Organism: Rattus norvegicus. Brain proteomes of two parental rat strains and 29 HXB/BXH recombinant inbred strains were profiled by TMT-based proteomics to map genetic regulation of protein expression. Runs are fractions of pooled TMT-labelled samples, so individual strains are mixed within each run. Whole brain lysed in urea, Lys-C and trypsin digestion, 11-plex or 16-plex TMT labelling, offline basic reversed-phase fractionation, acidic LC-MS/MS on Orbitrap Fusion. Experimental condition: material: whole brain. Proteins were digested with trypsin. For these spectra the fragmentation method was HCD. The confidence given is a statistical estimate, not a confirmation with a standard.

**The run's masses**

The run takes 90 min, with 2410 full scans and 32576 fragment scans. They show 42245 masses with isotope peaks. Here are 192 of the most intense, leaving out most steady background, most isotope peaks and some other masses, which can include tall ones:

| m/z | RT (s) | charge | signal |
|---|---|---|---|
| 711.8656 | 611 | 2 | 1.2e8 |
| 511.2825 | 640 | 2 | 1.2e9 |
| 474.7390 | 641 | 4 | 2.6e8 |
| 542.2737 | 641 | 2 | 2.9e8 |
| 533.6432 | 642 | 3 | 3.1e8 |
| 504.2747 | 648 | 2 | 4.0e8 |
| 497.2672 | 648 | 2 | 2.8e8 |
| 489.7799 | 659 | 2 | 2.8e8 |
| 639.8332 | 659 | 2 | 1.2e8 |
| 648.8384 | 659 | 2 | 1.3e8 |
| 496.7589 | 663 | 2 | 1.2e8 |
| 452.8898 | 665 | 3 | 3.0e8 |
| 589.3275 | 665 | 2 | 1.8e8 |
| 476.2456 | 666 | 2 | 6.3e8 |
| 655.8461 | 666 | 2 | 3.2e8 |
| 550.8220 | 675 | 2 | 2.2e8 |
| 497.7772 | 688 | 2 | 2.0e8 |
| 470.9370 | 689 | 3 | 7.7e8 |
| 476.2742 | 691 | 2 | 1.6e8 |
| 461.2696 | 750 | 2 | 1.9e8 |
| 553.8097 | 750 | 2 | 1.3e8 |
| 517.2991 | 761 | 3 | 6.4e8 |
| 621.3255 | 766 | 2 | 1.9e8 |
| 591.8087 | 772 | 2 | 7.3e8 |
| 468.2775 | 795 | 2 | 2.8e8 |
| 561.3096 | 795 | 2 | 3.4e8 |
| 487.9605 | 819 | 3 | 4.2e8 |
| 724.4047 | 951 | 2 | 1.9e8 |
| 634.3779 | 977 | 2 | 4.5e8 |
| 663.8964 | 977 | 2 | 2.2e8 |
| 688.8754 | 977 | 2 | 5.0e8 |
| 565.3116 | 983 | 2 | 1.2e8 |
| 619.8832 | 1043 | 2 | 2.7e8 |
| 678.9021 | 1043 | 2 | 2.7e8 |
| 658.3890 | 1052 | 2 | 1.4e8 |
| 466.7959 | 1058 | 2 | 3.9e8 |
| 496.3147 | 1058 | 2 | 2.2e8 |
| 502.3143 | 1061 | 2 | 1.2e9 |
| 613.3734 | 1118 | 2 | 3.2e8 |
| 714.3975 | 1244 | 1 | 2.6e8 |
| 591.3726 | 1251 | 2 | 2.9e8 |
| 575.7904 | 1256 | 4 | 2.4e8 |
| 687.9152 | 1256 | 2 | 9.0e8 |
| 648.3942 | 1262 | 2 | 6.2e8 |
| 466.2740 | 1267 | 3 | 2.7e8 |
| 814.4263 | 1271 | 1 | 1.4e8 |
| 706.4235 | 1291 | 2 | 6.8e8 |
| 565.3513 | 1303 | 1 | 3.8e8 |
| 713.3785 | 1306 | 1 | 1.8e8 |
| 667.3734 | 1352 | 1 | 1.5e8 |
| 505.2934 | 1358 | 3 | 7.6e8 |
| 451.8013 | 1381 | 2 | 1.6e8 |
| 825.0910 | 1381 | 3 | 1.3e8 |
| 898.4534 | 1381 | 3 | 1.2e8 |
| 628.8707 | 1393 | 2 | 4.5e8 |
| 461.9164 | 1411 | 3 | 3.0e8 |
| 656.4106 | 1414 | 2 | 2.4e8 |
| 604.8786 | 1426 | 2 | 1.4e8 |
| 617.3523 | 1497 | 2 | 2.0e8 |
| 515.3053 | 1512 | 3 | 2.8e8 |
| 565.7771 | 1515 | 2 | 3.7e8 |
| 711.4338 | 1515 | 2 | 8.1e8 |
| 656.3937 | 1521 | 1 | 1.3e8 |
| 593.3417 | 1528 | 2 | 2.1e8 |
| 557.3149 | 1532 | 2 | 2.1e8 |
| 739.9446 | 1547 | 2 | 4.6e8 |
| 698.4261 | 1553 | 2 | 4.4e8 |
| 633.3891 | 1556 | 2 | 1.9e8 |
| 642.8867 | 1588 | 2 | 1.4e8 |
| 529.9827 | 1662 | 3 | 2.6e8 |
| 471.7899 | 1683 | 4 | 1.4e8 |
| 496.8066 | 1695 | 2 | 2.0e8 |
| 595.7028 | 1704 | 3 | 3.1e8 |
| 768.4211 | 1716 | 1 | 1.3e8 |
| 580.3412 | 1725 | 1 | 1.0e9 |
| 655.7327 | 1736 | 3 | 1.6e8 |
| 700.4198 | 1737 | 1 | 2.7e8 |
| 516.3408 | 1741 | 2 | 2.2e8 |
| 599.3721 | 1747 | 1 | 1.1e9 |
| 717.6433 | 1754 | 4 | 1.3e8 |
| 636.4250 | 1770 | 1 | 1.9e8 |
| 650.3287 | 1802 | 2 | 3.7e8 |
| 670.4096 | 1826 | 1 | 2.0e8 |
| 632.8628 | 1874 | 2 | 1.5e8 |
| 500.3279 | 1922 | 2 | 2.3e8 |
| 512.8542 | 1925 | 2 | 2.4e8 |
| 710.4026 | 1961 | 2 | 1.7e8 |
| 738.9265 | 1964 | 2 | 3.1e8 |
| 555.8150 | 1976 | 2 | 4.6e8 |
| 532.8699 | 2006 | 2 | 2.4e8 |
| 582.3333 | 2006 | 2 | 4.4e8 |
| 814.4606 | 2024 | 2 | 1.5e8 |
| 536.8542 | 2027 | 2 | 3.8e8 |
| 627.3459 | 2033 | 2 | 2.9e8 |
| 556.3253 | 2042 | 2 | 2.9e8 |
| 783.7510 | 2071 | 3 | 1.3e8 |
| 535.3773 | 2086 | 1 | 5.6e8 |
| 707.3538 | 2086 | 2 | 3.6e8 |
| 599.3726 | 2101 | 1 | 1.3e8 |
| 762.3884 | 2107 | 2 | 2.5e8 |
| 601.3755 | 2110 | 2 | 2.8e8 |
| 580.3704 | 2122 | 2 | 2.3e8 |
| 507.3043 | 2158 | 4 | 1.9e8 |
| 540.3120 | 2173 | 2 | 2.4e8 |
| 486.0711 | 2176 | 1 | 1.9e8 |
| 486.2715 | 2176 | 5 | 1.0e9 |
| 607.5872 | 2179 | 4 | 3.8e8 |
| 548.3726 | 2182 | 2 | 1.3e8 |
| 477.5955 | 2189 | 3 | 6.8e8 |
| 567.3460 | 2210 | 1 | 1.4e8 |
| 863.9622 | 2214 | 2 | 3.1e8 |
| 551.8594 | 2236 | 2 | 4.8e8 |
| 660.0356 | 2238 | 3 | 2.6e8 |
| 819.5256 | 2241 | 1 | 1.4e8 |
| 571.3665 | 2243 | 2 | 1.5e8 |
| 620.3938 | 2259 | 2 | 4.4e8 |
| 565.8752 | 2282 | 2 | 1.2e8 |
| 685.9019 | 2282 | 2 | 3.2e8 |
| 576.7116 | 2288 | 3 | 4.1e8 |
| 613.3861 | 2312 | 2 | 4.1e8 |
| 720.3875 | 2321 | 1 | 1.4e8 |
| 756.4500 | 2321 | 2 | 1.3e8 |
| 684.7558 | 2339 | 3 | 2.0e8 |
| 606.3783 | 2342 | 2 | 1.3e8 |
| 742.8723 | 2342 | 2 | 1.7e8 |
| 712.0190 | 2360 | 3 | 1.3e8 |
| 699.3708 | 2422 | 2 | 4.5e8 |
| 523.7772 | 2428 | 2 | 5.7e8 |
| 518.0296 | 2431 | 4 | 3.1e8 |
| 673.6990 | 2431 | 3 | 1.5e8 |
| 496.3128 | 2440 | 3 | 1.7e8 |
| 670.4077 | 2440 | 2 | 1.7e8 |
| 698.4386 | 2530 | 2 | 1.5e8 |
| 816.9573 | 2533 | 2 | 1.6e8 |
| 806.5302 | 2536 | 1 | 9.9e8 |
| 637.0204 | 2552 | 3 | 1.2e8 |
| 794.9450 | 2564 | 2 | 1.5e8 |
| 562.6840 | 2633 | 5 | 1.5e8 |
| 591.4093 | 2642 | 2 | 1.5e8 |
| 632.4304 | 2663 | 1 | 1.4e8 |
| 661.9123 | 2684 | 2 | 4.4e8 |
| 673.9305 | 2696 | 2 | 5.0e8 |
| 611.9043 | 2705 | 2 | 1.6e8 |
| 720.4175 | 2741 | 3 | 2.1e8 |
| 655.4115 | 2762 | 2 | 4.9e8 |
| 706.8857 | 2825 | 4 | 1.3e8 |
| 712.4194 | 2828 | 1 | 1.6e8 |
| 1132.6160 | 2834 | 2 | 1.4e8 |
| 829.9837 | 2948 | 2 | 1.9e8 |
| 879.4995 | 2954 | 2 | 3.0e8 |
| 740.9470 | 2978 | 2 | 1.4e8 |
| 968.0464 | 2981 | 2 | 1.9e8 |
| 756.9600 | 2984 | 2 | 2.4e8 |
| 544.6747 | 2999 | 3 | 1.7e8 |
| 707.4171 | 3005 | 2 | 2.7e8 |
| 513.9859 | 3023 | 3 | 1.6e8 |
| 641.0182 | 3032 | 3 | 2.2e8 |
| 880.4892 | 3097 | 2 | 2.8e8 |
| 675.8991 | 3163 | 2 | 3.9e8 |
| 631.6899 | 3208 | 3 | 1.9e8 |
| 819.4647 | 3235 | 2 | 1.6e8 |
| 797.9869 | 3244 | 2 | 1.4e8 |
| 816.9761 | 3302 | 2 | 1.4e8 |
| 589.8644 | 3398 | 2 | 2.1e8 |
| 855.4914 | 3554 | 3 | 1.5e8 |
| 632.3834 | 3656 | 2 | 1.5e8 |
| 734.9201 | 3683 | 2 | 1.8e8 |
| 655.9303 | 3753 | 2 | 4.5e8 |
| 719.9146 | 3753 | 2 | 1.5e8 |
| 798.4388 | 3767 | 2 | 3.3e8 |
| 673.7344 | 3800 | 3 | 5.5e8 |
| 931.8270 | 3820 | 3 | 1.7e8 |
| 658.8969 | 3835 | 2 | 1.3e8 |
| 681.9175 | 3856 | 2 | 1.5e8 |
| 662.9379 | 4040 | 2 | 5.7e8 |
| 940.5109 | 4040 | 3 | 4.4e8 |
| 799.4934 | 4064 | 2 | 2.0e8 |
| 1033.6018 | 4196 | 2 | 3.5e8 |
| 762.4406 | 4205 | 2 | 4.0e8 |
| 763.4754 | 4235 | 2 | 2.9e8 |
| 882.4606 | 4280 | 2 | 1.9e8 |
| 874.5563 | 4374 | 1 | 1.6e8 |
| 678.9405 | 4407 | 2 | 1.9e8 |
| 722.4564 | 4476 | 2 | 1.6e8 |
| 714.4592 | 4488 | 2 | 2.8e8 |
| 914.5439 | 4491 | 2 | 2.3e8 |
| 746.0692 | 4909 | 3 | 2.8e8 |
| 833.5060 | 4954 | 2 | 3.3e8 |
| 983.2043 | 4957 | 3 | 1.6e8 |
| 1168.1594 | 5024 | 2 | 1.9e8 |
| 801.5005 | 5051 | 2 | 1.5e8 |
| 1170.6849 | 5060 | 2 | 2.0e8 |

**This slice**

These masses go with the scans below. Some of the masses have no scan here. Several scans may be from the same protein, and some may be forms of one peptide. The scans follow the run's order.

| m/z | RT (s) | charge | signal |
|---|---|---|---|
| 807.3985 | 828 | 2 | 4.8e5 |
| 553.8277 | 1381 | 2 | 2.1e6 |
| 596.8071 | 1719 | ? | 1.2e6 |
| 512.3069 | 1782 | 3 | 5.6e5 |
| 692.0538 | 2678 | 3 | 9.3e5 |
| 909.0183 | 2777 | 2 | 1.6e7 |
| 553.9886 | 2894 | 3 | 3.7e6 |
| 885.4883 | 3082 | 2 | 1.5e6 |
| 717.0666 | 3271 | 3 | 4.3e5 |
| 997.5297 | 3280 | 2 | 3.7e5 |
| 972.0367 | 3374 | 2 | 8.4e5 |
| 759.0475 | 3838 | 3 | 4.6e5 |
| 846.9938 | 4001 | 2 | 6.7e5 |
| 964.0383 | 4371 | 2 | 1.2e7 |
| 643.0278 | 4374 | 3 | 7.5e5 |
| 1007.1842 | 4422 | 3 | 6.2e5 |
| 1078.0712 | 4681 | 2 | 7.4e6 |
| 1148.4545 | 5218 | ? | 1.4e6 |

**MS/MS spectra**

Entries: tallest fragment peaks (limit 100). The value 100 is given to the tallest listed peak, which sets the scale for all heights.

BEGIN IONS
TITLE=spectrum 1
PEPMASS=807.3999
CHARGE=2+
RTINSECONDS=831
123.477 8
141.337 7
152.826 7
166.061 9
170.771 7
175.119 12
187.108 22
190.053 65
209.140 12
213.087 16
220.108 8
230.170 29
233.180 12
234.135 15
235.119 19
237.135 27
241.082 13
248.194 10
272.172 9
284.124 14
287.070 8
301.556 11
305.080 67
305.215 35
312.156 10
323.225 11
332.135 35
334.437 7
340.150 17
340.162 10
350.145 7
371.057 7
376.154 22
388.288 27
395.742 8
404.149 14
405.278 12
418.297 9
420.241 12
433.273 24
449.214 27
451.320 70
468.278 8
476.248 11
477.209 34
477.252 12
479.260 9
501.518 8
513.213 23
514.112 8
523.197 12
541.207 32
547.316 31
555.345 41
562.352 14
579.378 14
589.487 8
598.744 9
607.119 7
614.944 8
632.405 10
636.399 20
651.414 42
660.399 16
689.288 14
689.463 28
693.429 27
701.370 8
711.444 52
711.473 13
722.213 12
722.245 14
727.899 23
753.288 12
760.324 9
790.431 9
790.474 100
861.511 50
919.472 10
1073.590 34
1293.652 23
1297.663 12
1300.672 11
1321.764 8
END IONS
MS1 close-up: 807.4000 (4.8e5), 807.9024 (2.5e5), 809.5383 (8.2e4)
Possible peptides:
1. (+42.01)-M(+15.99)DVHPDAPGGQK(+304.21) (confidence 99%)
Source protein: Protein kinase inhibitor beta, cAMP dependent, catalytic, isoform CRA_a (Pkib, F6Q5H6)
Annotation:
- 451.320: y(1)
- 579.378: y(2)
- 636.399: y(3)
- 790.474: y(5)
- 861.511: y(6)
- 1073.590: y(8)
- 190.053: b(1)
- 305.080: b(2)
- 404.149: b(3)
- 541.207: b(4)
- 753.288: b(6)
- 562.352: y(2)-NH3
- 241.082: b(2)-CH4SO
- 287.070: b(2)-H2O
- 340.150: b(3)-CH4SO
- 477.209: b(4)-CH4SO
- 523.197: b(4)-H2O
- 689.288: b(6)-CH4SO
- 760.324: b(7)-CH4SO
- 376.154: a(3)
- 513.213: a(4)
- 284.124: PDA internal
- 340.162: PGGQ internal
- 350.145: HPD internal
- 449.214: DVHP internal
- 305.215: whole tag

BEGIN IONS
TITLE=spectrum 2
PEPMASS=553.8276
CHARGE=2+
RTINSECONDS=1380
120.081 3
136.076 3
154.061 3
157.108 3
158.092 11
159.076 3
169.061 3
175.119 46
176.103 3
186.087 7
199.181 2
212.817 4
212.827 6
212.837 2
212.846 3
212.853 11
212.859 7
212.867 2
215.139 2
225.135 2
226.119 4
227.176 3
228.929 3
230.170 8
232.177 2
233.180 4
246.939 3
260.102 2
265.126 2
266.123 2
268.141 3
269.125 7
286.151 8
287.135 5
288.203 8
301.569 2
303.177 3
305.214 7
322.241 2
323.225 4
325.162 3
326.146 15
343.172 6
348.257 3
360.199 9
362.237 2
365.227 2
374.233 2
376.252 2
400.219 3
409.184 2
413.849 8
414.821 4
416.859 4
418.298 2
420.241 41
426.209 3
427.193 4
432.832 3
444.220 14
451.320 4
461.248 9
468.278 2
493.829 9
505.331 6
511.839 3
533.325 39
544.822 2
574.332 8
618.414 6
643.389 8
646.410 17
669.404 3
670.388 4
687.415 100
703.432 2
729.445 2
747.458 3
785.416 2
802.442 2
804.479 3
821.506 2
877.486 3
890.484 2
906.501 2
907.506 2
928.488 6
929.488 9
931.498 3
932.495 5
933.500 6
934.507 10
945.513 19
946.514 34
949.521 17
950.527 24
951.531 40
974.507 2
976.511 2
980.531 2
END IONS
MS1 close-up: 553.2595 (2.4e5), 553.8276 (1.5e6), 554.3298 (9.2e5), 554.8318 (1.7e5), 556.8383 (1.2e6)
Possible peptides:
1. (+304.21)-DLITGQR (confidence 90%)
Source protein: Farnesyl pyrophosphate synthase (Fdps, Q7TPK0)
Annotation:
- 175.119: y(1)
- 303.177: y(2)
- 360.199: y(3)
- 461.248: y(4)
- 574.332: y(5)
- 687.415: y(6)
- 420.241: b(1)
- 533.325: b(2)
- 646.410: b(3)
- 747.458: b(4)
- 804.479: b(5)
- 157.108: y(1)-H2O
- 158.092: y(1)-NH3
- 286.151: y(2)-NH3
- 343.172: y(3)-NH3
- 444.220: y(4)-NH3
- 669.404: y(6)-H2O
- 670.388: y(6)-NH3
- 729.445: b(4)-H2O
- 505.331: a(2)
- 618.414: a(3)
- 544.822: parent-H2O(2+)
- 159.076: TG internal
- 186.087: GQ internal
- 199.181: LI-CO internal
- 215.139: IT internal
- 227.176: LI internal
- 269.125: TGQ-H2O internal
- 287.135: TGQ internal
- 400.219: ITGQ internal
- 305.214: whole tag

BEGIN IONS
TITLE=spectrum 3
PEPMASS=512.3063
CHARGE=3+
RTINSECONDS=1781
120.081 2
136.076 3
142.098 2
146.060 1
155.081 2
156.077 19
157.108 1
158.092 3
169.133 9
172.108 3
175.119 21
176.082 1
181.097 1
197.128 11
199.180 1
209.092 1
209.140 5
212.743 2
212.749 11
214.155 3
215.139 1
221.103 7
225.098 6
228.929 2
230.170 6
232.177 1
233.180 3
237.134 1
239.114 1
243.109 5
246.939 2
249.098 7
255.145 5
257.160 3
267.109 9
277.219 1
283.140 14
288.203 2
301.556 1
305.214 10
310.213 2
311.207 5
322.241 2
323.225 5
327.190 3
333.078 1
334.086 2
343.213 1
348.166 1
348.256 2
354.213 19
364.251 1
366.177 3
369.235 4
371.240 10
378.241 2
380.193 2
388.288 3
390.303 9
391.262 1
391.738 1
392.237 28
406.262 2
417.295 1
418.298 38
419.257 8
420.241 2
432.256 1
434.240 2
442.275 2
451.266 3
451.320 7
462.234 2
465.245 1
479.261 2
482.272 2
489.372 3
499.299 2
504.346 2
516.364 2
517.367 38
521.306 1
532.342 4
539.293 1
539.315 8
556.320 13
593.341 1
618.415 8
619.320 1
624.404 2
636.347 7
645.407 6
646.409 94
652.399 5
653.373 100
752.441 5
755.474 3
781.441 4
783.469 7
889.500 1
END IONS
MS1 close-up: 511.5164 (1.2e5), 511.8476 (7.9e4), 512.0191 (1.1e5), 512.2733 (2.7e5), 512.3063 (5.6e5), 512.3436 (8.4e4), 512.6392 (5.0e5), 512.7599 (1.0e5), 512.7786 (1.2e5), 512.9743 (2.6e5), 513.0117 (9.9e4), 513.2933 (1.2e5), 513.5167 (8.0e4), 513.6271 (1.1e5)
Possible peptides:
1. (+304.21)-LVEHVPGQPVR (confidence 99%)
Source protein: Laminin subunit alpha 2 (Lama2, A0A8I5ZPP7)
Annotation:
- 175.119: y(1)
- 371.240: y(3)
- 499.299: y(4)
- 556.320: y(5)
- 653.373: y(6)
- 327.190: y(6)(2+)
- 752.441: y(7)
- 889.500: y(8)
- 418.298: b(1)
- 517.367: b(2)
- 646.409: b(3)
- 783.469: b(4)
- 392.237: b(4)(2+)
- 157.108: y(1)-H2O
- 158.092: y(1)-NH3
- 257.160: y(2)-NH3
- 354.213: y(3)-NH3
- 482.272: y(4)-NH3
- 539.293: y(5)-NH3
- 636.347: y(6)-NH3
- 390.303: a(1)
- 489.372: a(2)
- 618.415: a(3)
- 755.474: a(4)
- 155.081: PG internal
- 169.133: VP-CO internal
- 197.128: VP internal
- 209.140: HV-CO internal
- 237.134: HV internal
- 239.114: EH-CO internal
- 249.098: EH-H2O internal
- 267.109: EH internal
- 283.140: PGQ internal
- 348.166: VEH-H2O internal
- 366.177: VEH internal
- 380.193: PGQP internal
- 465.245: VEHV internal
- 479.261: PGQPV internal
- 305.214: whole tag

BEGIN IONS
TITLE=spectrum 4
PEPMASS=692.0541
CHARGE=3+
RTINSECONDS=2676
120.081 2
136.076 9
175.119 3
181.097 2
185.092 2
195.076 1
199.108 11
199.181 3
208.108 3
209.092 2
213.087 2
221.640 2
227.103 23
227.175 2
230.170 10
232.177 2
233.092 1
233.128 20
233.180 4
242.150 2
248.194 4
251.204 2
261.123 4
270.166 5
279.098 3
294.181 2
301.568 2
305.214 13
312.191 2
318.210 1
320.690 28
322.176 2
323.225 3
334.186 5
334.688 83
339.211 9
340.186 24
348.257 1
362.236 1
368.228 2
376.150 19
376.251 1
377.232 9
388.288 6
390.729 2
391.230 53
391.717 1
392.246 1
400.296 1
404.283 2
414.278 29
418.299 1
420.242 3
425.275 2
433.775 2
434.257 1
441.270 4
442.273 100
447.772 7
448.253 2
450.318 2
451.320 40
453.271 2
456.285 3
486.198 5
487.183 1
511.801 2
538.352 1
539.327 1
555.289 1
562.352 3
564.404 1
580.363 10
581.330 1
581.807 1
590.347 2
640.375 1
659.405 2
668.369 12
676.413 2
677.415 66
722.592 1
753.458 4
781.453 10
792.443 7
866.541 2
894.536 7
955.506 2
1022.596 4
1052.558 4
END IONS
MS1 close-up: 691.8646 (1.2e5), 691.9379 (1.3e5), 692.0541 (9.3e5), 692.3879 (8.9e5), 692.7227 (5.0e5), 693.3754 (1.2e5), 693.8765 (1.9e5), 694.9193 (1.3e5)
Possible peptides:
1. (+304.21)-HPELLQPYDPEK(+304.21) (confidence 99%)
Source protein: Cingulin-like 1 (Cgnl1, A0ABK0LKA5)
Annotation:
- 451.320: y(1)
- 580.363: y(2)
- 677.415: y(3)
- 339.211: y(3)(2+)
- 792.443: y(4)
- 955.506: y(5)
- 1052.558: y(6)
- 442.273: b(1)
- 221.640: b(1)(2+)
- 539.327: b(2)
- 270.166: b(2)(2+)
- 668.369: b(3)
- 334.688: b(3)(2+)
- 781.453: b(4)
- 391.230: b(4)(2+)
- 894.536: b(5)
- 447.772: b(5)(2+)
- 1022.596: b(6)
- 511.801: b(6)(2+)
- 562.352: y(2)-H2O
- 659.405: y(3)-H2O
- 581.807: y(7)-H2O(2+)
- 414.278: a(1)
- 640.375: a(3)
- 753.458: a(4)
- 866.541: a(5)
- 185.092: DP-CO internal
- 199.108: PE-CO internal
- 199.181: LL-CO internal
- 209.092: PE-H2O internal
- 213.087: DP internal
- 227.103: PE internal
- 227.175: LL internal
- 233.128: PY-CO internal
- 242.150: LQ internal
- 261.123: PY internal
- 279.098: YD internal
- 322.176: PEL-H2O internal
- 340.186: PEL internal
- 376.150: PYD internal
- 453.271: PELL internal
- 581.330: PELLQ internal
- 136.076: immonium Y
- 305.214: whole tag

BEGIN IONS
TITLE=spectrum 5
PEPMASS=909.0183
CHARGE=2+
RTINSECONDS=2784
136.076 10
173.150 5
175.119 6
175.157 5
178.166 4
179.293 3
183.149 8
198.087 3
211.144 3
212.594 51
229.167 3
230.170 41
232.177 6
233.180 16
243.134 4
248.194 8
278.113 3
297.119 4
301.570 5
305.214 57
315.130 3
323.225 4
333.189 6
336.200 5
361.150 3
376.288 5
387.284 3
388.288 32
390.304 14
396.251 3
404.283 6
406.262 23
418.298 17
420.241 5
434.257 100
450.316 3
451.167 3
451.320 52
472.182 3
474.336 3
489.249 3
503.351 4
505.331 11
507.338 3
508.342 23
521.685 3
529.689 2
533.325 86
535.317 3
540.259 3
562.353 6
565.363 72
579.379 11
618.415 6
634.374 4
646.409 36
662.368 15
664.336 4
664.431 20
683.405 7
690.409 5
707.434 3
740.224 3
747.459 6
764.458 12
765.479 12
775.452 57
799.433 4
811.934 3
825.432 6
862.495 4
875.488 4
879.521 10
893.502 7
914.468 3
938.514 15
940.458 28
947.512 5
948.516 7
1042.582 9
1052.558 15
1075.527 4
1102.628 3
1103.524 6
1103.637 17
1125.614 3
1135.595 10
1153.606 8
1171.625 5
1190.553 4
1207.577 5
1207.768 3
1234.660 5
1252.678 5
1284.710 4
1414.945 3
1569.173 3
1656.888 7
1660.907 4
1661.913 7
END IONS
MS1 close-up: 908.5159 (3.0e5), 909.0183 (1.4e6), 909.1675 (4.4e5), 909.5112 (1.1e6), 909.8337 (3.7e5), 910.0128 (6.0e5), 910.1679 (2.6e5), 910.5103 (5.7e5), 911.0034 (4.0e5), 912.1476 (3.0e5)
Possible peptides:
1. (+304.21)-EVLEYNTVGGK(+304.21) (confidence 99%)
Source protein: Farnesyl pyrophosphate synthase (Fdps, P05369)
Annotation:
- 451.320: y(1)
- 508.342: y(2)
- 565.363: y(3)
- 664.431: y(4)
- 765.479: y(5)
- 879.521: y(6)
- 1042.582: y(7)
- 1171.625: y(8)
- 1284.710: y(9)
- 434.257: b(1)
- 533.325: b(2)
- 646.409: b(3)
- 775.452: b(4)
- 938.514: b(5)
- 1052.558: b(6)
- 1153.606: b(7)
- 1252.678: b(8)
- 862.495: y(6)-NH3
- 1135.595: b(7)-H2O
- 1234.660: b(8)-H2O
- 406.262: a(1)
- 505.331: a(2)
- 618.415: a(3)
- 747.459: a(4)
- 1125.614: a(7)
- 243.134: LE internal
- 278.113: YN internal
- 136.076: immonium Y
- 305.214: whole tag

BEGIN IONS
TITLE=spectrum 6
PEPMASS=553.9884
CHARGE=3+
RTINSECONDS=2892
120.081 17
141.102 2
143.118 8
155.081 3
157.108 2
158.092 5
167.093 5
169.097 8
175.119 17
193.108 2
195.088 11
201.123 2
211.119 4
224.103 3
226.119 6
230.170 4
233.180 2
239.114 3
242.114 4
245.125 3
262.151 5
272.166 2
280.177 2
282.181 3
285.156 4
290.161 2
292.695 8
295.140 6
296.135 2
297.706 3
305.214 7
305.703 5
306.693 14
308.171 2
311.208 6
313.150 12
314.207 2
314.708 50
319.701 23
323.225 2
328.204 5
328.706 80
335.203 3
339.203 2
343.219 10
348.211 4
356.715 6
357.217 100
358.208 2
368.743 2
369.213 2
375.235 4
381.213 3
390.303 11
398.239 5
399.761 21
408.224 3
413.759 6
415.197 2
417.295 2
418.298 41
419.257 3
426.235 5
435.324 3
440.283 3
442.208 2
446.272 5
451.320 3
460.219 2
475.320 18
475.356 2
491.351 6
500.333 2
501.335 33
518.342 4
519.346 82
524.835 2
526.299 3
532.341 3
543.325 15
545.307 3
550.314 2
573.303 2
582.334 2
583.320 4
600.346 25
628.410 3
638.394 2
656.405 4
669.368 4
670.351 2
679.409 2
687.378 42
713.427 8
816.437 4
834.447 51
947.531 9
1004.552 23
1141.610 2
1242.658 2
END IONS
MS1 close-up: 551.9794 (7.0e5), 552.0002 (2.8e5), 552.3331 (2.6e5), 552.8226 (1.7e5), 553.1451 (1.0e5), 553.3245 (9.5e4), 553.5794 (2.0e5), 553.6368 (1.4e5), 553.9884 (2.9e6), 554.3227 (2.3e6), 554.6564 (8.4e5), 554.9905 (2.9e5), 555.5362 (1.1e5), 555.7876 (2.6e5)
Possible peptides:
1. (+304.21)-TIHGISVSTVWR (confidence 70%)
2. (+304.21)-ITHGISVSTVWR (confidence 20%)
Source protein: Microtubule-associated protein 7 (Map7, A0A8I6GKH8), if the peptide is right
Annotation (top candidate):
- 175.119: y(1)
- 834.447: y(7)
- 947.531: y(8)
- 1004.552: y(9)
- 1141.610: y(10)
- 519.346: b(2)
- 656.405: b(3)
- 328.706: b(3)(2+)
- 713.427: b(4)
- 357.217: b(4)(2+)
- 413.759: b(5)(2+)
- 157.108: y(1)-H2O
- 158.092: y(1)-NH3
- 816.437: y(7)-H2O
- 501.335: b(2)-H2O
- 638.394: b(3)-H2O
- 319.701: b(3)-H2O(2+)
- 348.211: b(4)-H2O(2+)
- 491.351: a(2)
- 628.410: a(3)
- 167.093: HG-CO internal
- 195.088: HG internal
- 201.123: IS internal
- 308.171: IHG internal
- 305.214: whole tag

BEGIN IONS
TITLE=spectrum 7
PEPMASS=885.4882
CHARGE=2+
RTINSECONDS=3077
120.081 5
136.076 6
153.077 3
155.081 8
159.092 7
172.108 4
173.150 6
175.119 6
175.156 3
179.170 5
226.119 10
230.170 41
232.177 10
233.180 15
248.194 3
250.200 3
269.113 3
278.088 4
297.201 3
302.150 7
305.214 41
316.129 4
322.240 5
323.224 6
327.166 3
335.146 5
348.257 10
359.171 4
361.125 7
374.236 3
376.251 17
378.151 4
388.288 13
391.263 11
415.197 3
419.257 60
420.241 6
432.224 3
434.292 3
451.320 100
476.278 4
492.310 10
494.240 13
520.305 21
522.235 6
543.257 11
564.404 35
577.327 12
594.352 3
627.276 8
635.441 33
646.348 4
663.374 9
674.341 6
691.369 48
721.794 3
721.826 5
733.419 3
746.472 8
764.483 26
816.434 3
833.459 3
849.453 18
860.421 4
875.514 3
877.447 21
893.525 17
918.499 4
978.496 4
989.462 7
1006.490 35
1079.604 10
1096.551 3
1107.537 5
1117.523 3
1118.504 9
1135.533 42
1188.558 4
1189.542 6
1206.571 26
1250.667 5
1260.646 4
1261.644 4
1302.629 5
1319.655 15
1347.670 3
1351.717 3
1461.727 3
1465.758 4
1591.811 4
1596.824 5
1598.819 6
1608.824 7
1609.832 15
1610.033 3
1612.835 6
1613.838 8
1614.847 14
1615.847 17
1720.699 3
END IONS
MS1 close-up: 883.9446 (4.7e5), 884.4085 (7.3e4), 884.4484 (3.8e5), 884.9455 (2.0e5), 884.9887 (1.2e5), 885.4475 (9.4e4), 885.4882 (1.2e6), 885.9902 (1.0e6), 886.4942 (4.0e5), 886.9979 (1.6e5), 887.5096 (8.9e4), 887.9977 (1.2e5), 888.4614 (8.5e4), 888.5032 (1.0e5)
Possible peptides:
1. (+304.21)-NTGNWEEALK(+304.21) (confidence 99%)
Source protein: tRNA methyltransferase 10 homolog C (Trmt10c, Q5U2R4)
Annotation:
- 451.320: y(1)
- 564.404: y(2)
- 635.441: y(3)
- 764.483: y(4)
- 893.525: y(5)
- 1079.604: y(6)
- 1250.667: y(8)
- 1351.717: y(9)
- 419.257: b(1)
- 520.305: b(2)
- 577.327: b(3)
- 691.369: b(4)
- 877.447: b(5)
- 1006.490: b(6)
- 1135.533: b(7)
- 1206.571: b(8)
- 1319.655: b(9)
- 434.292: y(1)-NH3
- 746.472: y(4)-H2O
- 875.514: y(5)-H2O
- 674.341: b(4)-NH3
- 860.421: b(5)-NH3
- 989.462: b(6)-NH3
- 1117.523: b(7)-H2O
- 1118.504: b(7)-NH3
- 1188.558: b(8)-H2O
- 1189.542: b(8)-NH3
- 1302.629: b(9)-NH3
- 391.263: a(1)
- 492.310: a(2)
- 663.374: a(4)
- 849.453: a(5)
- 978.496: a(6)
- 1107.537: a(7)
- 316.129: WE internal
- 159.092: immonium W
- 305.214: whole tag

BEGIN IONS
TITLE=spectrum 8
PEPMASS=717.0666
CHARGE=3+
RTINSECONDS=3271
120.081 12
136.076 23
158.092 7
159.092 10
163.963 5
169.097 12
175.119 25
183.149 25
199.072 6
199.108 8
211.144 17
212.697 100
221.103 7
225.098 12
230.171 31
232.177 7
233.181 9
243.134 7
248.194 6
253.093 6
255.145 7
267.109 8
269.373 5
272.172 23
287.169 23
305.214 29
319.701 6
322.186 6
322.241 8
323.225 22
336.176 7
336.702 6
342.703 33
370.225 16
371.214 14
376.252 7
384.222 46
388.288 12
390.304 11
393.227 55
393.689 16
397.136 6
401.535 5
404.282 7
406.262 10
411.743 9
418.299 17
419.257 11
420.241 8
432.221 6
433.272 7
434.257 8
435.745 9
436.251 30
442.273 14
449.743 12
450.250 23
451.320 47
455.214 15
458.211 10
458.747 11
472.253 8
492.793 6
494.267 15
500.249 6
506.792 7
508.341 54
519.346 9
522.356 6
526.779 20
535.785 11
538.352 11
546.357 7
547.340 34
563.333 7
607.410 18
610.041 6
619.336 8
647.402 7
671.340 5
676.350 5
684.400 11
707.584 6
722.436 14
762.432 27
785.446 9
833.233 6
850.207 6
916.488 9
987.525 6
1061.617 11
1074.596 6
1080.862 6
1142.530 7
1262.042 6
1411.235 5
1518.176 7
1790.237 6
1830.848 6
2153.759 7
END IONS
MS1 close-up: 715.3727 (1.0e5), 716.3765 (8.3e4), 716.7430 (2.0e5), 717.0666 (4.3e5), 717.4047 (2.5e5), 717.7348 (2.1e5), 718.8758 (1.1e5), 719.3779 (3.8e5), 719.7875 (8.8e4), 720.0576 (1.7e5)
Possible peptides:
1. (+304.21)-IEHTMATPLEDVGK(+304.21) (confidence 99%)
Source protein: Methyltransferase 22, Kin17 lysine (Mettl22, D3Z9R2)
Annotation:
- 451.320: y(1)
- 508.341: y(2)
- 607.410: y(3)
- 722.436: y(4)
- 1061.617: y(7)
- 418.299: b(1)
- 547.340: b(2)
- 684.400: b(3)
- 342.703: b(3)(2+)
- 785.446: b(4)
- 393.227: b(4)(2+)
- 916.488: b(5)
- 458.747: b(5)(2+)
- 987.525: b(6)
- 494.267: b(6)(2+)
- 384.222: b(4)-H2O(2+)
- 449.743: b(5)-H2O(2+)
- 535.785: b(7)-H2O(2+)
- 390.304: a(1)
- 519.346: a(2)
- 455.214: PLED internal
- 305.214: whole tag

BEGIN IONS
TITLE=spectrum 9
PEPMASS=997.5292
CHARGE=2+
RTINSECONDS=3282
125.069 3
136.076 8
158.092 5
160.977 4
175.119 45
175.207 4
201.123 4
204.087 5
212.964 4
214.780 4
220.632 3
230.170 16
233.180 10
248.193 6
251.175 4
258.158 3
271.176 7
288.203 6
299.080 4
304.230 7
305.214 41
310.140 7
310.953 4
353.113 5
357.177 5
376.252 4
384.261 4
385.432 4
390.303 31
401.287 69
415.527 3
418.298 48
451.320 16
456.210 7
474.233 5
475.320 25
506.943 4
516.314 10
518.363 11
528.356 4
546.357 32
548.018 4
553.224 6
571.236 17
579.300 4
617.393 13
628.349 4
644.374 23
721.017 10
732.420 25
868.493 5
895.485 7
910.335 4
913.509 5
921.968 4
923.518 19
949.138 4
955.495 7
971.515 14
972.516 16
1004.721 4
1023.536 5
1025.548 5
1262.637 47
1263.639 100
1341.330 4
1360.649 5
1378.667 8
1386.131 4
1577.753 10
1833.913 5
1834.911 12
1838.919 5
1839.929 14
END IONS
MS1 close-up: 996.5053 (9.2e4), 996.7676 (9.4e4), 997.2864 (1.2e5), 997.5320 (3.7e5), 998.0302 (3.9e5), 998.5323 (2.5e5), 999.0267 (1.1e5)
Possible peptides:
1. (+304.21)-IGAADYQPTEQDILR (confidence 99%)
Source protein: Guanine nucleotide-binding protein G(o) subunit alpha (Gnao1, P59215)
Annotation:
- 175.119: y(1)
- 288.203: y(2)
- 401.287: y(3)
- 516.314: y(4)
- 644.374: y(5)
- 971.515: y(8)
- 1262.637: y(10)
- 418.298: b(1)
- 475.320: b(2)
- 546.357: b(3)
- 617.393: b(4)
- 732.420: b(5)
- 895.485: b(6)
- 1023.536: b(7)
- 158.092: y(1)-NH3
- 271.176: y(2)-NH3
- 384.261: y(3)-NH3
- 1360.649: y(11)-NH3
- 390.303: a(1)
- 518.363: a(3)
- 357.177: QDI internal
- 456.210: QPTE internal
- 571.236: PTEQD internal
- 136.076: immonium Y
- 305.214: whole tag
- 972.516: y(8) iso1

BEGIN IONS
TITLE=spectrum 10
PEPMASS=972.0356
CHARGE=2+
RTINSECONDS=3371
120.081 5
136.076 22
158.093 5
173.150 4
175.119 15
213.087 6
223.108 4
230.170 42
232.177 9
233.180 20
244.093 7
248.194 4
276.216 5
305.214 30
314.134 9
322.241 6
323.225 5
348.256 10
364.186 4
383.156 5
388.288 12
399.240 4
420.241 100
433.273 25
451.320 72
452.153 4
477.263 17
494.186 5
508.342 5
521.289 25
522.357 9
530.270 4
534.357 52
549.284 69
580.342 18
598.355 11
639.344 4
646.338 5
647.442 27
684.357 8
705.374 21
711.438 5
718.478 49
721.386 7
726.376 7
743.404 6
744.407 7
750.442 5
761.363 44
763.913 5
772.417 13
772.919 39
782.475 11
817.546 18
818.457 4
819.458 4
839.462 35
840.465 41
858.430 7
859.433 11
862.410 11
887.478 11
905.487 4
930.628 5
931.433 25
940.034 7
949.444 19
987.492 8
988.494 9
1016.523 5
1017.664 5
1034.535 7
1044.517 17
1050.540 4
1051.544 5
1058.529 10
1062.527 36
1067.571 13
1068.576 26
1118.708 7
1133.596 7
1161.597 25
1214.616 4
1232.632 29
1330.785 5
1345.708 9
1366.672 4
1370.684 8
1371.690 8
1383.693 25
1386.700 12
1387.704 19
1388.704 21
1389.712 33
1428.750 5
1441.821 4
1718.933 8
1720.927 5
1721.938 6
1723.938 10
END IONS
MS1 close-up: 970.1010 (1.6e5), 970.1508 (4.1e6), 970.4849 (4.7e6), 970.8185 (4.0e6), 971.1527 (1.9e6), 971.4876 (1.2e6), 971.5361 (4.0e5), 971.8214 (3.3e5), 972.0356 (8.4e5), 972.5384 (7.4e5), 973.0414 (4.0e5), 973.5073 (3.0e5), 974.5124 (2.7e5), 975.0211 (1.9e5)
Possible peptides:
1. (+304.21)-DEPDTSLVALM(+15.99)K(+304.21) (confidence 99%)
Source protein: Activator of 90 kDa heat shock protein ATPase homolog 1 (Ahsa1, M0R811)
Annotation:
- 451.320: y(1)
- 598.355: y(2)
- 711.438: y(3)
- 782.475: y(4)
- 420.241: b(1)
- 549.284: b(2)
- 646.338: b(3)
- 761.363: b(4)
- 862.410: b(5)
- 949.444: b(6)
- 1062.527: b(7)
- 1161.597: b(8)
- 1232.632: b(9)
- 1345.708: b(10)
- 534.357: y(2)-CH4SO
- 580.342: y(2)-H2O
- 647.442: y(3)-CH4SO
- 718.478: y(4)-CH4SO
- 817.546: y(5)-CH4SO
- 930.628: y(6)-CH4SO
- 1017.664: y(7)-CH4SO
- 1118.708: y(8)-CH4SO
- 1330.785: y(10)-CH4SO
- 931.433: b(6)-H2O
- 1044.517: b(7)-H2O
- 1214.616: b(9)-H2O
- 1428.750: b(11)-CH4SO
- 521.289: a(2)
- 1034.535: a(7)
- 1133.596: a(8)
- 940.034: parent-CH4SO(2+)
- 314.134: PDT internal
- 305.214: whole tag

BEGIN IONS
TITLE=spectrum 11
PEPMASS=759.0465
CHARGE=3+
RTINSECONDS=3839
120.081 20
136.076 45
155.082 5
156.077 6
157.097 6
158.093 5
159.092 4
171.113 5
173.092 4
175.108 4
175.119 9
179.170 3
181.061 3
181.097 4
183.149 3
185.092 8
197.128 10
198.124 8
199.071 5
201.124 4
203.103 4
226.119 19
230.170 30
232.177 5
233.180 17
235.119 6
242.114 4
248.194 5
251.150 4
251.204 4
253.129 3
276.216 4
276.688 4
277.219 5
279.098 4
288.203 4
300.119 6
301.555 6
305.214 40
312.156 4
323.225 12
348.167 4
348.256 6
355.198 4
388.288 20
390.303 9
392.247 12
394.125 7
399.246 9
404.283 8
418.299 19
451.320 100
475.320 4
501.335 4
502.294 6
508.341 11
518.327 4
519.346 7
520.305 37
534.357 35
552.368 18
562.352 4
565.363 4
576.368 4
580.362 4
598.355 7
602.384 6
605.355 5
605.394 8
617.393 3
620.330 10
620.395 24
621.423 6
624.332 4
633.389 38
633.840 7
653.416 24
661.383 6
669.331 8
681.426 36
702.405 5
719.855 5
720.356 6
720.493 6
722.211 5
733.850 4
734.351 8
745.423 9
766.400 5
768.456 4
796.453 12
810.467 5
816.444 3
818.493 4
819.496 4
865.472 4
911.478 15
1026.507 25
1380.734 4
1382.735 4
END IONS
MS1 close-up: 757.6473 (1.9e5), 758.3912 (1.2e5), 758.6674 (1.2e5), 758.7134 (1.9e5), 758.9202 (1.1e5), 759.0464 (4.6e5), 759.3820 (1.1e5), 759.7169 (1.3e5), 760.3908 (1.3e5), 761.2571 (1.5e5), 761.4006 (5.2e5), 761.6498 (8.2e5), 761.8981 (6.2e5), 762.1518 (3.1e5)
Possible peptides:
1. (+304.21)-SQLYDDLM(+15.99)DEFM(+15.99)K(+304.21) (confidence 90%)
Source protein: Malic enzyme (Me2, A0A0G2K502)
Annotation:
- 451.320: y(1)
- 598.355: y(2)
- 745.423: y(3)
- 392.247: b(1)
- 520.305: b(2)
- 633.389: b(3)
- 796.453: b(4)
- 911.478: b(5)
- 1026.507: b(6)
- 534.357: y(2)-CH4SO
- 681.426: y(3)-CH4SO
- 810.467: y(4)-CH4SO
- 502.294: b(2)-H2O
- 605.394: a(3)
- 768.456: a(4)
- 394.125: YDD internal
- 120.081: immonium F
- 136.076: immonium Y
- 305.214: whole tag

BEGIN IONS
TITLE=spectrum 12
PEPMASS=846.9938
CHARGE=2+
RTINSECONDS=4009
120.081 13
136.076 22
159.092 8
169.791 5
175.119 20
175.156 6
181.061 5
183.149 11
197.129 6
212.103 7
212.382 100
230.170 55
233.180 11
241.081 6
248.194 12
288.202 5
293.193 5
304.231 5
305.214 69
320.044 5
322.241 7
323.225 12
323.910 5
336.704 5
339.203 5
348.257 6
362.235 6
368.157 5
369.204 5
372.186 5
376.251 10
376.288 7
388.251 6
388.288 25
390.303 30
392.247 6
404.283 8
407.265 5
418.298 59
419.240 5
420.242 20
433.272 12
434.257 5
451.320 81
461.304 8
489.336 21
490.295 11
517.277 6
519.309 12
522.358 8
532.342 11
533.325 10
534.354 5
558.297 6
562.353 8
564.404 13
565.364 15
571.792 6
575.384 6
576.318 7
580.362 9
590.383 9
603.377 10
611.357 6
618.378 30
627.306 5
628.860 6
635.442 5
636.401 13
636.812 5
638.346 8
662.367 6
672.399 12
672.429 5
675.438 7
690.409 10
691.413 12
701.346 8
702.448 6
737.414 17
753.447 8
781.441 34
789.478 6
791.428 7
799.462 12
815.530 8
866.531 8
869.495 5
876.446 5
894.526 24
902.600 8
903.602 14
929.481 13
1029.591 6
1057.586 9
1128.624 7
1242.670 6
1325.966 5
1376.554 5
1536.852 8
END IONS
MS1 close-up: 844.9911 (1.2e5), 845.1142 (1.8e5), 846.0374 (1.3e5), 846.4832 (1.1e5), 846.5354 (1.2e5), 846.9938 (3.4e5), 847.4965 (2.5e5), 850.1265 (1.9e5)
Possible peptides:
1. (+304.21)-IAEYLYANK(+304.21) (confidence 99%)
Source protein: Malic enzyme (Me2, A0A0G2K502)
Annotation:
- 451.320: y(1)
- 565.364: y(2)
- 636.401: y(3)
- 799.462: y(4)
- 638.346: y(8)(2+)
- 418.298: b(1)
- 489.336: b(2)
- 618.378: b(3)
- 781.441: b(4)
- 894.526: b(5)
- 1057.586: b(6)
- 1128.624: b(7)
- 1242.670: b(8)
- 390.303: a(1)
- 590.383: a(3)
- 753.447: a(4)
- 866.531: a(5)
- 1029.591: a(6)
- 136.076: immonium Y
- 305.214: whole tag

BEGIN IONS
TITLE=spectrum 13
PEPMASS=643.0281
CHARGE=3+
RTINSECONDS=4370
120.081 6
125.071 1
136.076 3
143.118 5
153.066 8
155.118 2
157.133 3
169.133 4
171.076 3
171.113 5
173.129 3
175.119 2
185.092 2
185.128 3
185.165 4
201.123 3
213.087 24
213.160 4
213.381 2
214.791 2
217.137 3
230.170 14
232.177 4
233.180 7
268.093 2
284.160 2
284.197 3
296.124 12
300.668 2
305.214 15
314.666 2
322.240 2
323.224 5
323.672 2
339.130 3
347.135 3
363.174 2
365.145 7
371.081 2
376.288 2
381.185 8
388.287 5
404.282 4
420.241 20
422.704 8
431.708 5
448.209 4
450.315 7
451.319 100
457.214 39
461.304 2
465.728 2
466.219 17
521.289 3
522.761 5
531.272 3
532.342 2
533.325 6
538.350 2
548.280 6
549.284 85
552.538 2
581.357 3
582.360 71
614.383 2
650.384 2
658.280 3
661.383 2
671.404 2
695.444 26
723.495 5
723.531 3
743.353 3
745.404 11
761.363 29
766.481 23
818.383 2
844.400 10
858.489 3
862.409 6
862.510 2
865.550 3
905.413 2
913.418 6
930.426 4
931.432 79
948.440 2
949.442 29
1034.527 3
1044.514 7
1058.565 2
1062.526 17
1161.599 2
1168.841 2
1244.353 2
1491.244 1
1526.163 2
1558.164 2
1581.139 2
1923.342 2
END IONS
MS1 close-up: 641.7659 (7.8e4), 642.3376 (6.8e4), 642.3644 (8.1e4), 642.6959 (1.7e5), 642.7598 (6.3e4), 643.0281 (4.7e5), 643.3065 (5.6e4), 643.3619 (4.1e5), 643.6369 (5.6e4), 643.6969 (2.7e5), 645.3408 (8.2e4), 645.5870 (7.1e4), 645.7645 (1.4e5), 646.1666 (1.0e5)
Compared with scan 10, the neutral mass is about 15.99 Da lighter. Shared peaks include that scan's b(1), b(2), b(4), b(5), b(6), b(7), b(8) and y(1). Shifted by that mass: scan 10's y(2) to 582.360, y(3) to 695.444, y(4) to 766.481.
Possible peptides:
1. (+304.21)-DEPDTSLVALMK(+304.21) (confidence 99%)
Source protein: Activator of 90 kDa heat shock protein ATPase homolog 1 (Ahsa1, M0R811)
Annotation:
- 451.319: y(1)
- 582.360: y(2)
- 695.444: y(3)
- 766.481: y(4)
- 865.550: y(5)
- 420.241: b(1)
- 549.284: b(2)
- 761.363: b(4)
- 862.409: b(5)
- 949.442: b(6)
- 1062.526: b(7)
- 1161.599: b(8)
- 531.272: b(2)-H2O
- 743.353: b(4)-H2O
- 844.400: b(5)-H2O
- 931.432: b(6)-H2O
- 1044.514: b(7)-H2O
- 521.289: a(2)
- 1034.527: a(7)
- 143.118: VA-CO internal
- 157.133: AL-CO internal
- 171.113: VA internal
- 173.129: SL-CO internal
- 185.092: PD-CO internal
- 185.128: AL internal
- 185.165: LV-CO internal
- 201.123: SL internal
- 213.087: PD internal
- 213.160: LV internal
- 284.197: LVA internal
- 305.214: whole tag

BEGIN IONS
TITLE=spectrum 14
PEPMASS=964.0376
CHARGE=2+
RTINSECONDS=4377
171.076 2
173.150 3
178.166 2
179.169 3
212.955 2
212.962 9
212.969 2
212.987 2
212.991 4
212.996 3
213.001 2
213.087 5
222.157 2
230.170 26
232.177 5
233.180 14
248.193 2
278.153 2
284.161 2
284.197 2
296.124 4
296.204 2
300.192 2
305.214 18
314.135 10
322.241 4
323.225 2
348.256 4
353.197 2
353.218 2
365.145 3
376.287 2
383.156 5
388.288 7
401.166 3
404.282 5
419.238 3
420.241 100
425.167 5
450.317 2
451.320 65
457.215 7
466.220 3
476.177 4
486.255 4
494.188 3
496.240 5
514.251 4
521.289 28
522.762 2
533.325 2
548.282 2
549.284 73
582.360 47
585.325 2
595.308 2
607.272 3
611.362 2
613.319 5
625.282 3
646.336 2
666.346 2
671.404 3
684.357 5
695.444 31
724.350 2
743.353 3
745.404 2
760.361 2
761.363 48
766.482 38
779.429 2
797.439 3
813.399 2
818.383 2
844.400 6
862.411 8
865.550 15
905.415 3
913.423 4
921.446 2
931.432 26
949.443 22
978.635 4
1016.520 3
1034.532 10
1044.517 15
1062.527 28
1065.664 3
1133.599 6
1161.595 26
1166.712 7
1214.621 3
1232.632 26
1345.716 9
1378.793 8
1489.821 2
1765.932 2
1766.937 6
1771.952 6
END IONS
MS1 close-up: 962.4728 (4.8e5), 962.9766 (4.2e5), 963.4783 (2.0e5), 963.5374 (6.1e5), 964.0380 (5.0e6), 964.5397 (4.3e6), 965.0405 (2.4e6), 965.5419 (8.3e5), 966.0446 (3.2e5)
Same neutral mass as scan 13, in a different charge state and at about the same time. Shared peaks include that scan's b(6), b(7), b(8), y(1), y(2), y(3), y(4) and y(5).
Possible peptides:
1. (+304.21)-DEPDTSLVALMK(+304.21) (confidence 99%)
Source protein: Activator of 90 kDa heat shock protein ATPase homolog 1 (Ahsa1, M0R811)
Annotation:
- 451.320: y(1)
- 582.360: y(2)
- 695.444: y(3)
- 766.482: y(4)
- 865.550: y(5)
- 978.635: y(6)
- 1065.664: y(7)
- 1166.712: y(8)
- 1378.793: y(10)
- 420.241: b(1)
- 549.284: b(2)
- 646.336: b(3)
- 761.363: b(4)
- 862.411: b(5)
- 949.443: b(6)
- 1062.527: b(7)
- 1161.595: b(8)
- 1232.632: b(9)
- 1345.716: b(10)
- 1489.821: y(11)-H2O
- 743.353: b(4)-H2O
- 844.400: b(5)-H2O
- 931.432: b(6)-H2O
- 1044.517: b(7)-H2O
- 1214.621: b(9)-H2O
- 521.289: a(2)
- 921.446: a(6)
- 1034.532: a(7)
- 1133.599: a(8)
- 213.087: PD internal
- 284.197: LVA internal
- 296.124: PDT-H2O internal
- 300.192: SLV internal
- 314.135: PDT internal
- 401.166: PDTS internal
- 514.251: PDTSL internal
- 613.319: PDTSLV internal
- 305.214: whole tag

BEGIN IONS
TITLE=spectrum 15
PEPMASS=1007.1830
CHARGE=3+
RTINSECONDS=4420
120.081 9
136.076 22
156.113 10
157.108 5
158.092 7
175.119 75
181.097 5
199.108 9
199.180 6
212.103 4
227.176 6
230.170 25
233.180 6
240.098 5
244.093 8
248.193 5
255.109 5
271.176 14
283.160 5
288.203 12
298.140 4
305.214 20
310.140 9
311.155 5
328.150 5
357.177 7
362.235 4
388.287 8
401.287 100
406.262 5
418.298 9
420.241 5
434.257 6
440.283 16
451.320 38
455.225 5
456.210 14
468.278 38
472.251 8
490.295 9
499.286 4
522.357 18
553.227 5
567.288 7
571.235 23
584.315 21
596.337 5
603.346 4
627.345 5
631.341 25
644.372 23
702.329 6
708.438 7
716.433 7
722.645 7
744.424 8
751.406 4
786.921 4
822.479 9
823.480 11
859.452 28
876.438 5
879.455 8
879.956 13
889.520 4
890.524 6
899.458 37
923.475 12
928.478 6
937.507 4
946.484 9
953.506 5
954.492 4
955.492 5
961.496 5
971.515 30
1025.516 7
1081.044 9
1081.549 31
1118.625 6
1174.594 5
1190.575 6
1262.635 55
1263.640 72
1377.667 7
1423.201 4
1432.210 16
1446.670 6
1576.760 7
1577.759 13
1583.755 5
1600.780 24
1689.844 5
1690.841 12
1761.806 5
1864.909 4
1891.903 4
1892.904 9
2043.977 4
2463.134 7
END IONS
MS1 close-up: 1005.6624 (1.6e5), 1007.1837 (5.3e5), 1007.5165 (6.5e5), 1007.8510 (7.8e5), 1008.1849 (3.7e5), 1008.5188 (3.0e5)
Relative to scan 9, this peptide measures about 1025.48 Da heavier. Recurring here: scan 9's y(1), y(2), y(3), y(5), y(8) and y(10).
Possible peptides:
1. (+304.21)-YYLDSLDRIGAADYQPTEQDILR (confidence 99%)
Source protein: Guanine nucleotide-binding protein G(o) subunit alpha (Gnao1, P59215)
Annotation:
- 175.119: y(1)
- 288.203: y(2)
- 401.287: y(3)
- 644.372: y(5)
- 971.515: y(8)
- 1262.635: y(10)
- 1377.667: y(11)
- 1576.760: y(14)
- 1689.844: y(15)
- 923.475: y(16)(2+)
- 1081.044: y(19)(2+)
- 468.278: b(1)
- 631.341: b(2)
- 744.424: b(3)
- 859.452: b(4)
- 946.484: b(5)
- 1174.594: b(7)
- 879.455: b(13)(2+)
- 1423.201: b(22)(2+)
- 157.108: y(1)-H2O
- 158.092: y(1)-NH3
- 271.176: y(2)-NH3
- 499.286: y(4)-NH3
- 627.345: y(5)-NH3
- 953.506: y(8)-H2O
- 954.492: y(8)-NH3
- 928.478: b(5)-H2O
- 440.283: a(1)
- 603.346: a(2)
- 716.433: a(3)
- 181.097: PT-H2O internal
- 199.108: PT internal
- 199.180: IL-CO internal
- 227.176: IL internal
- 244.093: QD internal
- 310.140: PTE-H2O internal
- 328.150: PTE internal
- 357.177: QDI internal
- 456.210: QPTE internal
- 472.251: SLDR internal
- 571.235: PTEQD internal
- 136.076: immonium Y
- 305.214: whole tag
- 879.956: b(13)(2+) iso1
- 955.492: y(8)-NH3 iso1
- 1263.640: y(10) iso1
- 1577.759: y(14) iso1

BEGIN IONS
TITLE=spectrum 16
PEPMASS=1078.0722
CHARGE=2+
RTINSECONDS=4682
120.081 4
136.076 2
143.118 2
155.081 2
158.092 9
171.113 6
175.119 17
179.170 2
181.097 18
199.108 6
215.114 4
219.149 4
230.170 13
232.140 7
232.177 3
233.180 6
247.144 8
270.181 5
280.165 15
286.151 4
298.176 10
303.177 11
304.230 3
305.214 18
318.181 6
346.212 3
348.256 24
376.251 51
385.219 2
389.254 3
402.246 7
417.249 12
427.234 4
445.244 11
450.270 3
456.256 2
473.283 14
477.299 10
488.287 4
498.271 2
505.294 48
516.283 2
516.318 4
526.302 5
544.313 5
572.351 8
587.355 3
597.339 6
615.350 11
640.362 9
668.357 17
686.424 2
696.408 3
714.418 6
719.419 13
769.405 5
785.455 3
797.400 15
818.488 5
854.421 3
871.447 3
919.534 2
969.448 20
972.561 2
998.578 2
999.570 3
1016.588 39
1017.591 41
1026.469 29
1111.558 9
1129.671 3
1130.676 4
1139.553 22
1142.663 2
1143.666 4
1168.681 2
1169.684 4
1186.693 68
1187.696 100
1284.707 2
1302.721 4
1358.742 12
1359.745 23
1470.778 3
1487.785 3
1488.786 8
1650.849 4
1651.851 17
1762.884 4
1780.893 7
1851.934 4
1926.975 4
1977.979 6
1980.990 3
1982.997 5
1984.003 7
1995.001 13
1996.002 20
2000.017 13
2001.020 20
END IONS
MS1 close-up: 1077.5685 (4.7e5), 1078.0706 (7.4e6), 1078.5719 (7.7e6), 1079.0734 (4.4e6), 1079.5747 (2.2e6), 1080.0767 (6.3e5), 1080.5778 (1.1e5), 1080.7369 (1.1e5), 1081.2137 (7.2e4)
Possible peptides:
1. (+304.21)-AEYEGDGIPTVFVAVAGR (confidence 99%)
Source protein: Bifunctional phosphoribosylaminoimidazole carboxylase/phosphoribosylaminoimidazole succinocarboxamide synthetase (Paics, P51583)
Annotation:
- 175.119: y(1)
- 232.140: y(2)
- 303.177: y(3)
- 402.246: y(4)
- 473.283: y(5)
- 572.351: y(6)
- 719.419: y(7)
- 818.488: y(8)
- 919.534: y(9)
- 1016.588: y(10)
- 1129.671: y(11)
- 1186.693: y(12)
- 1358.742: y(14)
- 1487.785: y(15)
- 1650.849: y(16)
- 376.251: b(1)
- 505.294: b(2)
- 668.357: b(3)
- 797.400: b(4)
- 854.421: b(5)
- 969.448: b(6)
- 1026.469: b(7)
- 1139.553: b(8)
- 158.092: y(1)-NH3
- 215.114: y(2)-NH3
- 286.151: y(3)-NH3
- 385.219: y(4)-NH3
- 456.256: y(5)-NH3
- 998.578: y(10)-H2O
- 999.570: y(10)-NH3
- 1168.681: y(12)-H2O
- 348.256: a(1)
- 477.299: a(2)
- 640.362: a(3)
- 769.405: a(4)
- 1111.558: a(8)
- 143.118: GI-CO internal
- 171.113: GI internal
- 181.097: PT-H2O internal
- 199.108: PT internal
- 219.149: VF-CO internal
- 247.144: VF internal
- 270.181: VAV internal
- 280.165: PTV-H2O internal
- 298.176: PTV internal
- 318.181: FVA internal
- 346.212: VFV internal
- 417.249: VFVA internal
- 445.244: PTVF internal
- 544.313: PTVFV internal
- 615.350: PTVFVA internal
- 120.081: immonium F
- 136.076: immonium Y
- 305.214: whole tag
- 1017.591: y(10) iso1

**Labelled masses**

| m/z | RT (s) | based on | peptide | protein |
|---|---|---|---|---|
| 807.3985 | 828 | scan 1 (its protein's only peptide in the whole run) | (+42.01)-M(+15.99)DVHPDAPGGQK(+304.21) | Pkib (rests on one peptide) |
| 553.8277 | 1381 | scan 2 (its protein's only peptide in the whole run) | (+304.21)-DLITGQR | Fdps (rests on one peptide) |
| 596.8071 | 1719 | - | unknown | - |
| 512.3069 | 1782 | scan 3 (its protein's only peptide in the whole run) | (+304.21)-LVEHVPGQPVR | Lama2 (rests on one peptide) |
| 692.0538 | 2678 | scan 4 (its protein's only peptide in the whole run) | (+304.21)-HPELLQPYDPEK(+304.21) | Cgnl1 (rests on one peptide) |
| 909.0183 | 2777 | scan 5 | (+304.21)-EVLEYNTVGGK(+304.21) | Fdps |
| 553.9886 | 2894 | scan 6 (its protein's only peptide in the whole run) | (+304.21)-TIHGISVSTVWR (uncertain) | Map7, if the peptide is right (rests on one peptide) |
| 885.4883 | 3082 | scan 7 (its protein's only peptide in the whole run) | (+304.21)-NTGNWEEALK(+304.21) | Trmt10c (rests on one peptide) |
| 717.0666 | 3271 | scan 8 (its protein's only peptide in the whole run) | (+304.21)-IEHTMATPLEDVGK(+304.21) | Mettl22 (rests on one peptide) |
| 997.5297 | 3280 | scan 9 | (+304.21)-IGAADYQPTEQDILR | Gnao1 |
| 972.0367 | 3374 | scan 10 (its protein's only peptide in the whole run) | (+304.21)-DEPDTSLVALM(+15.99)K(+304.21) | Ahsa1 (rests on one peptide) |
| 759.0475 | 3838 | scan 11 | (+304.21)-SQLYDDLM(+15.99)DEFM(+15.99)K(+304.21) | Me2 |
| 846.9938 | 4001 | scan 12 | (+304.21)-IAEYLYANK(+304.21) | Me2 |
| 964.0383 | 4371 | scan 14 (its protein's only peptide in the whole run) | (+304.21)-DEPDTSLVALMK(+304.21) | Ahsa1 (rests on one peptide) |
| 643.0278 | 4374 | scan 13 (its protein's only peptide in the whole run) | (+304.21)-DEPDTSLVALMK(+304.21) | Ahsa1 (rests on one peptide) |
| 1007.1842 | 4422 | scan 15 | (+304.21)-YYLDSLDRIGAADYQPTEQDILR | Gnao1 |
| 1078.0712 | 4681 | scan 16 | (+304.21)-AEYEGDGIPTVFVAVAGR | Paics |
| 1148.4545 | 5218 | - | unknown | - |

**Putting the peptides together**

- Scans 9 and 15: 2 peptides of Guanine nucleotide-binding protein G(o) subunit alpha (Gnao1, P59215). These scans cover residues 155-177 of its 354 residues.
- Scans 11 and 12: 2 peptides of Malic enzyme (Me2, A0A0G2K502). These scans cover residues 242-254 and 544-552 of its 598 residues.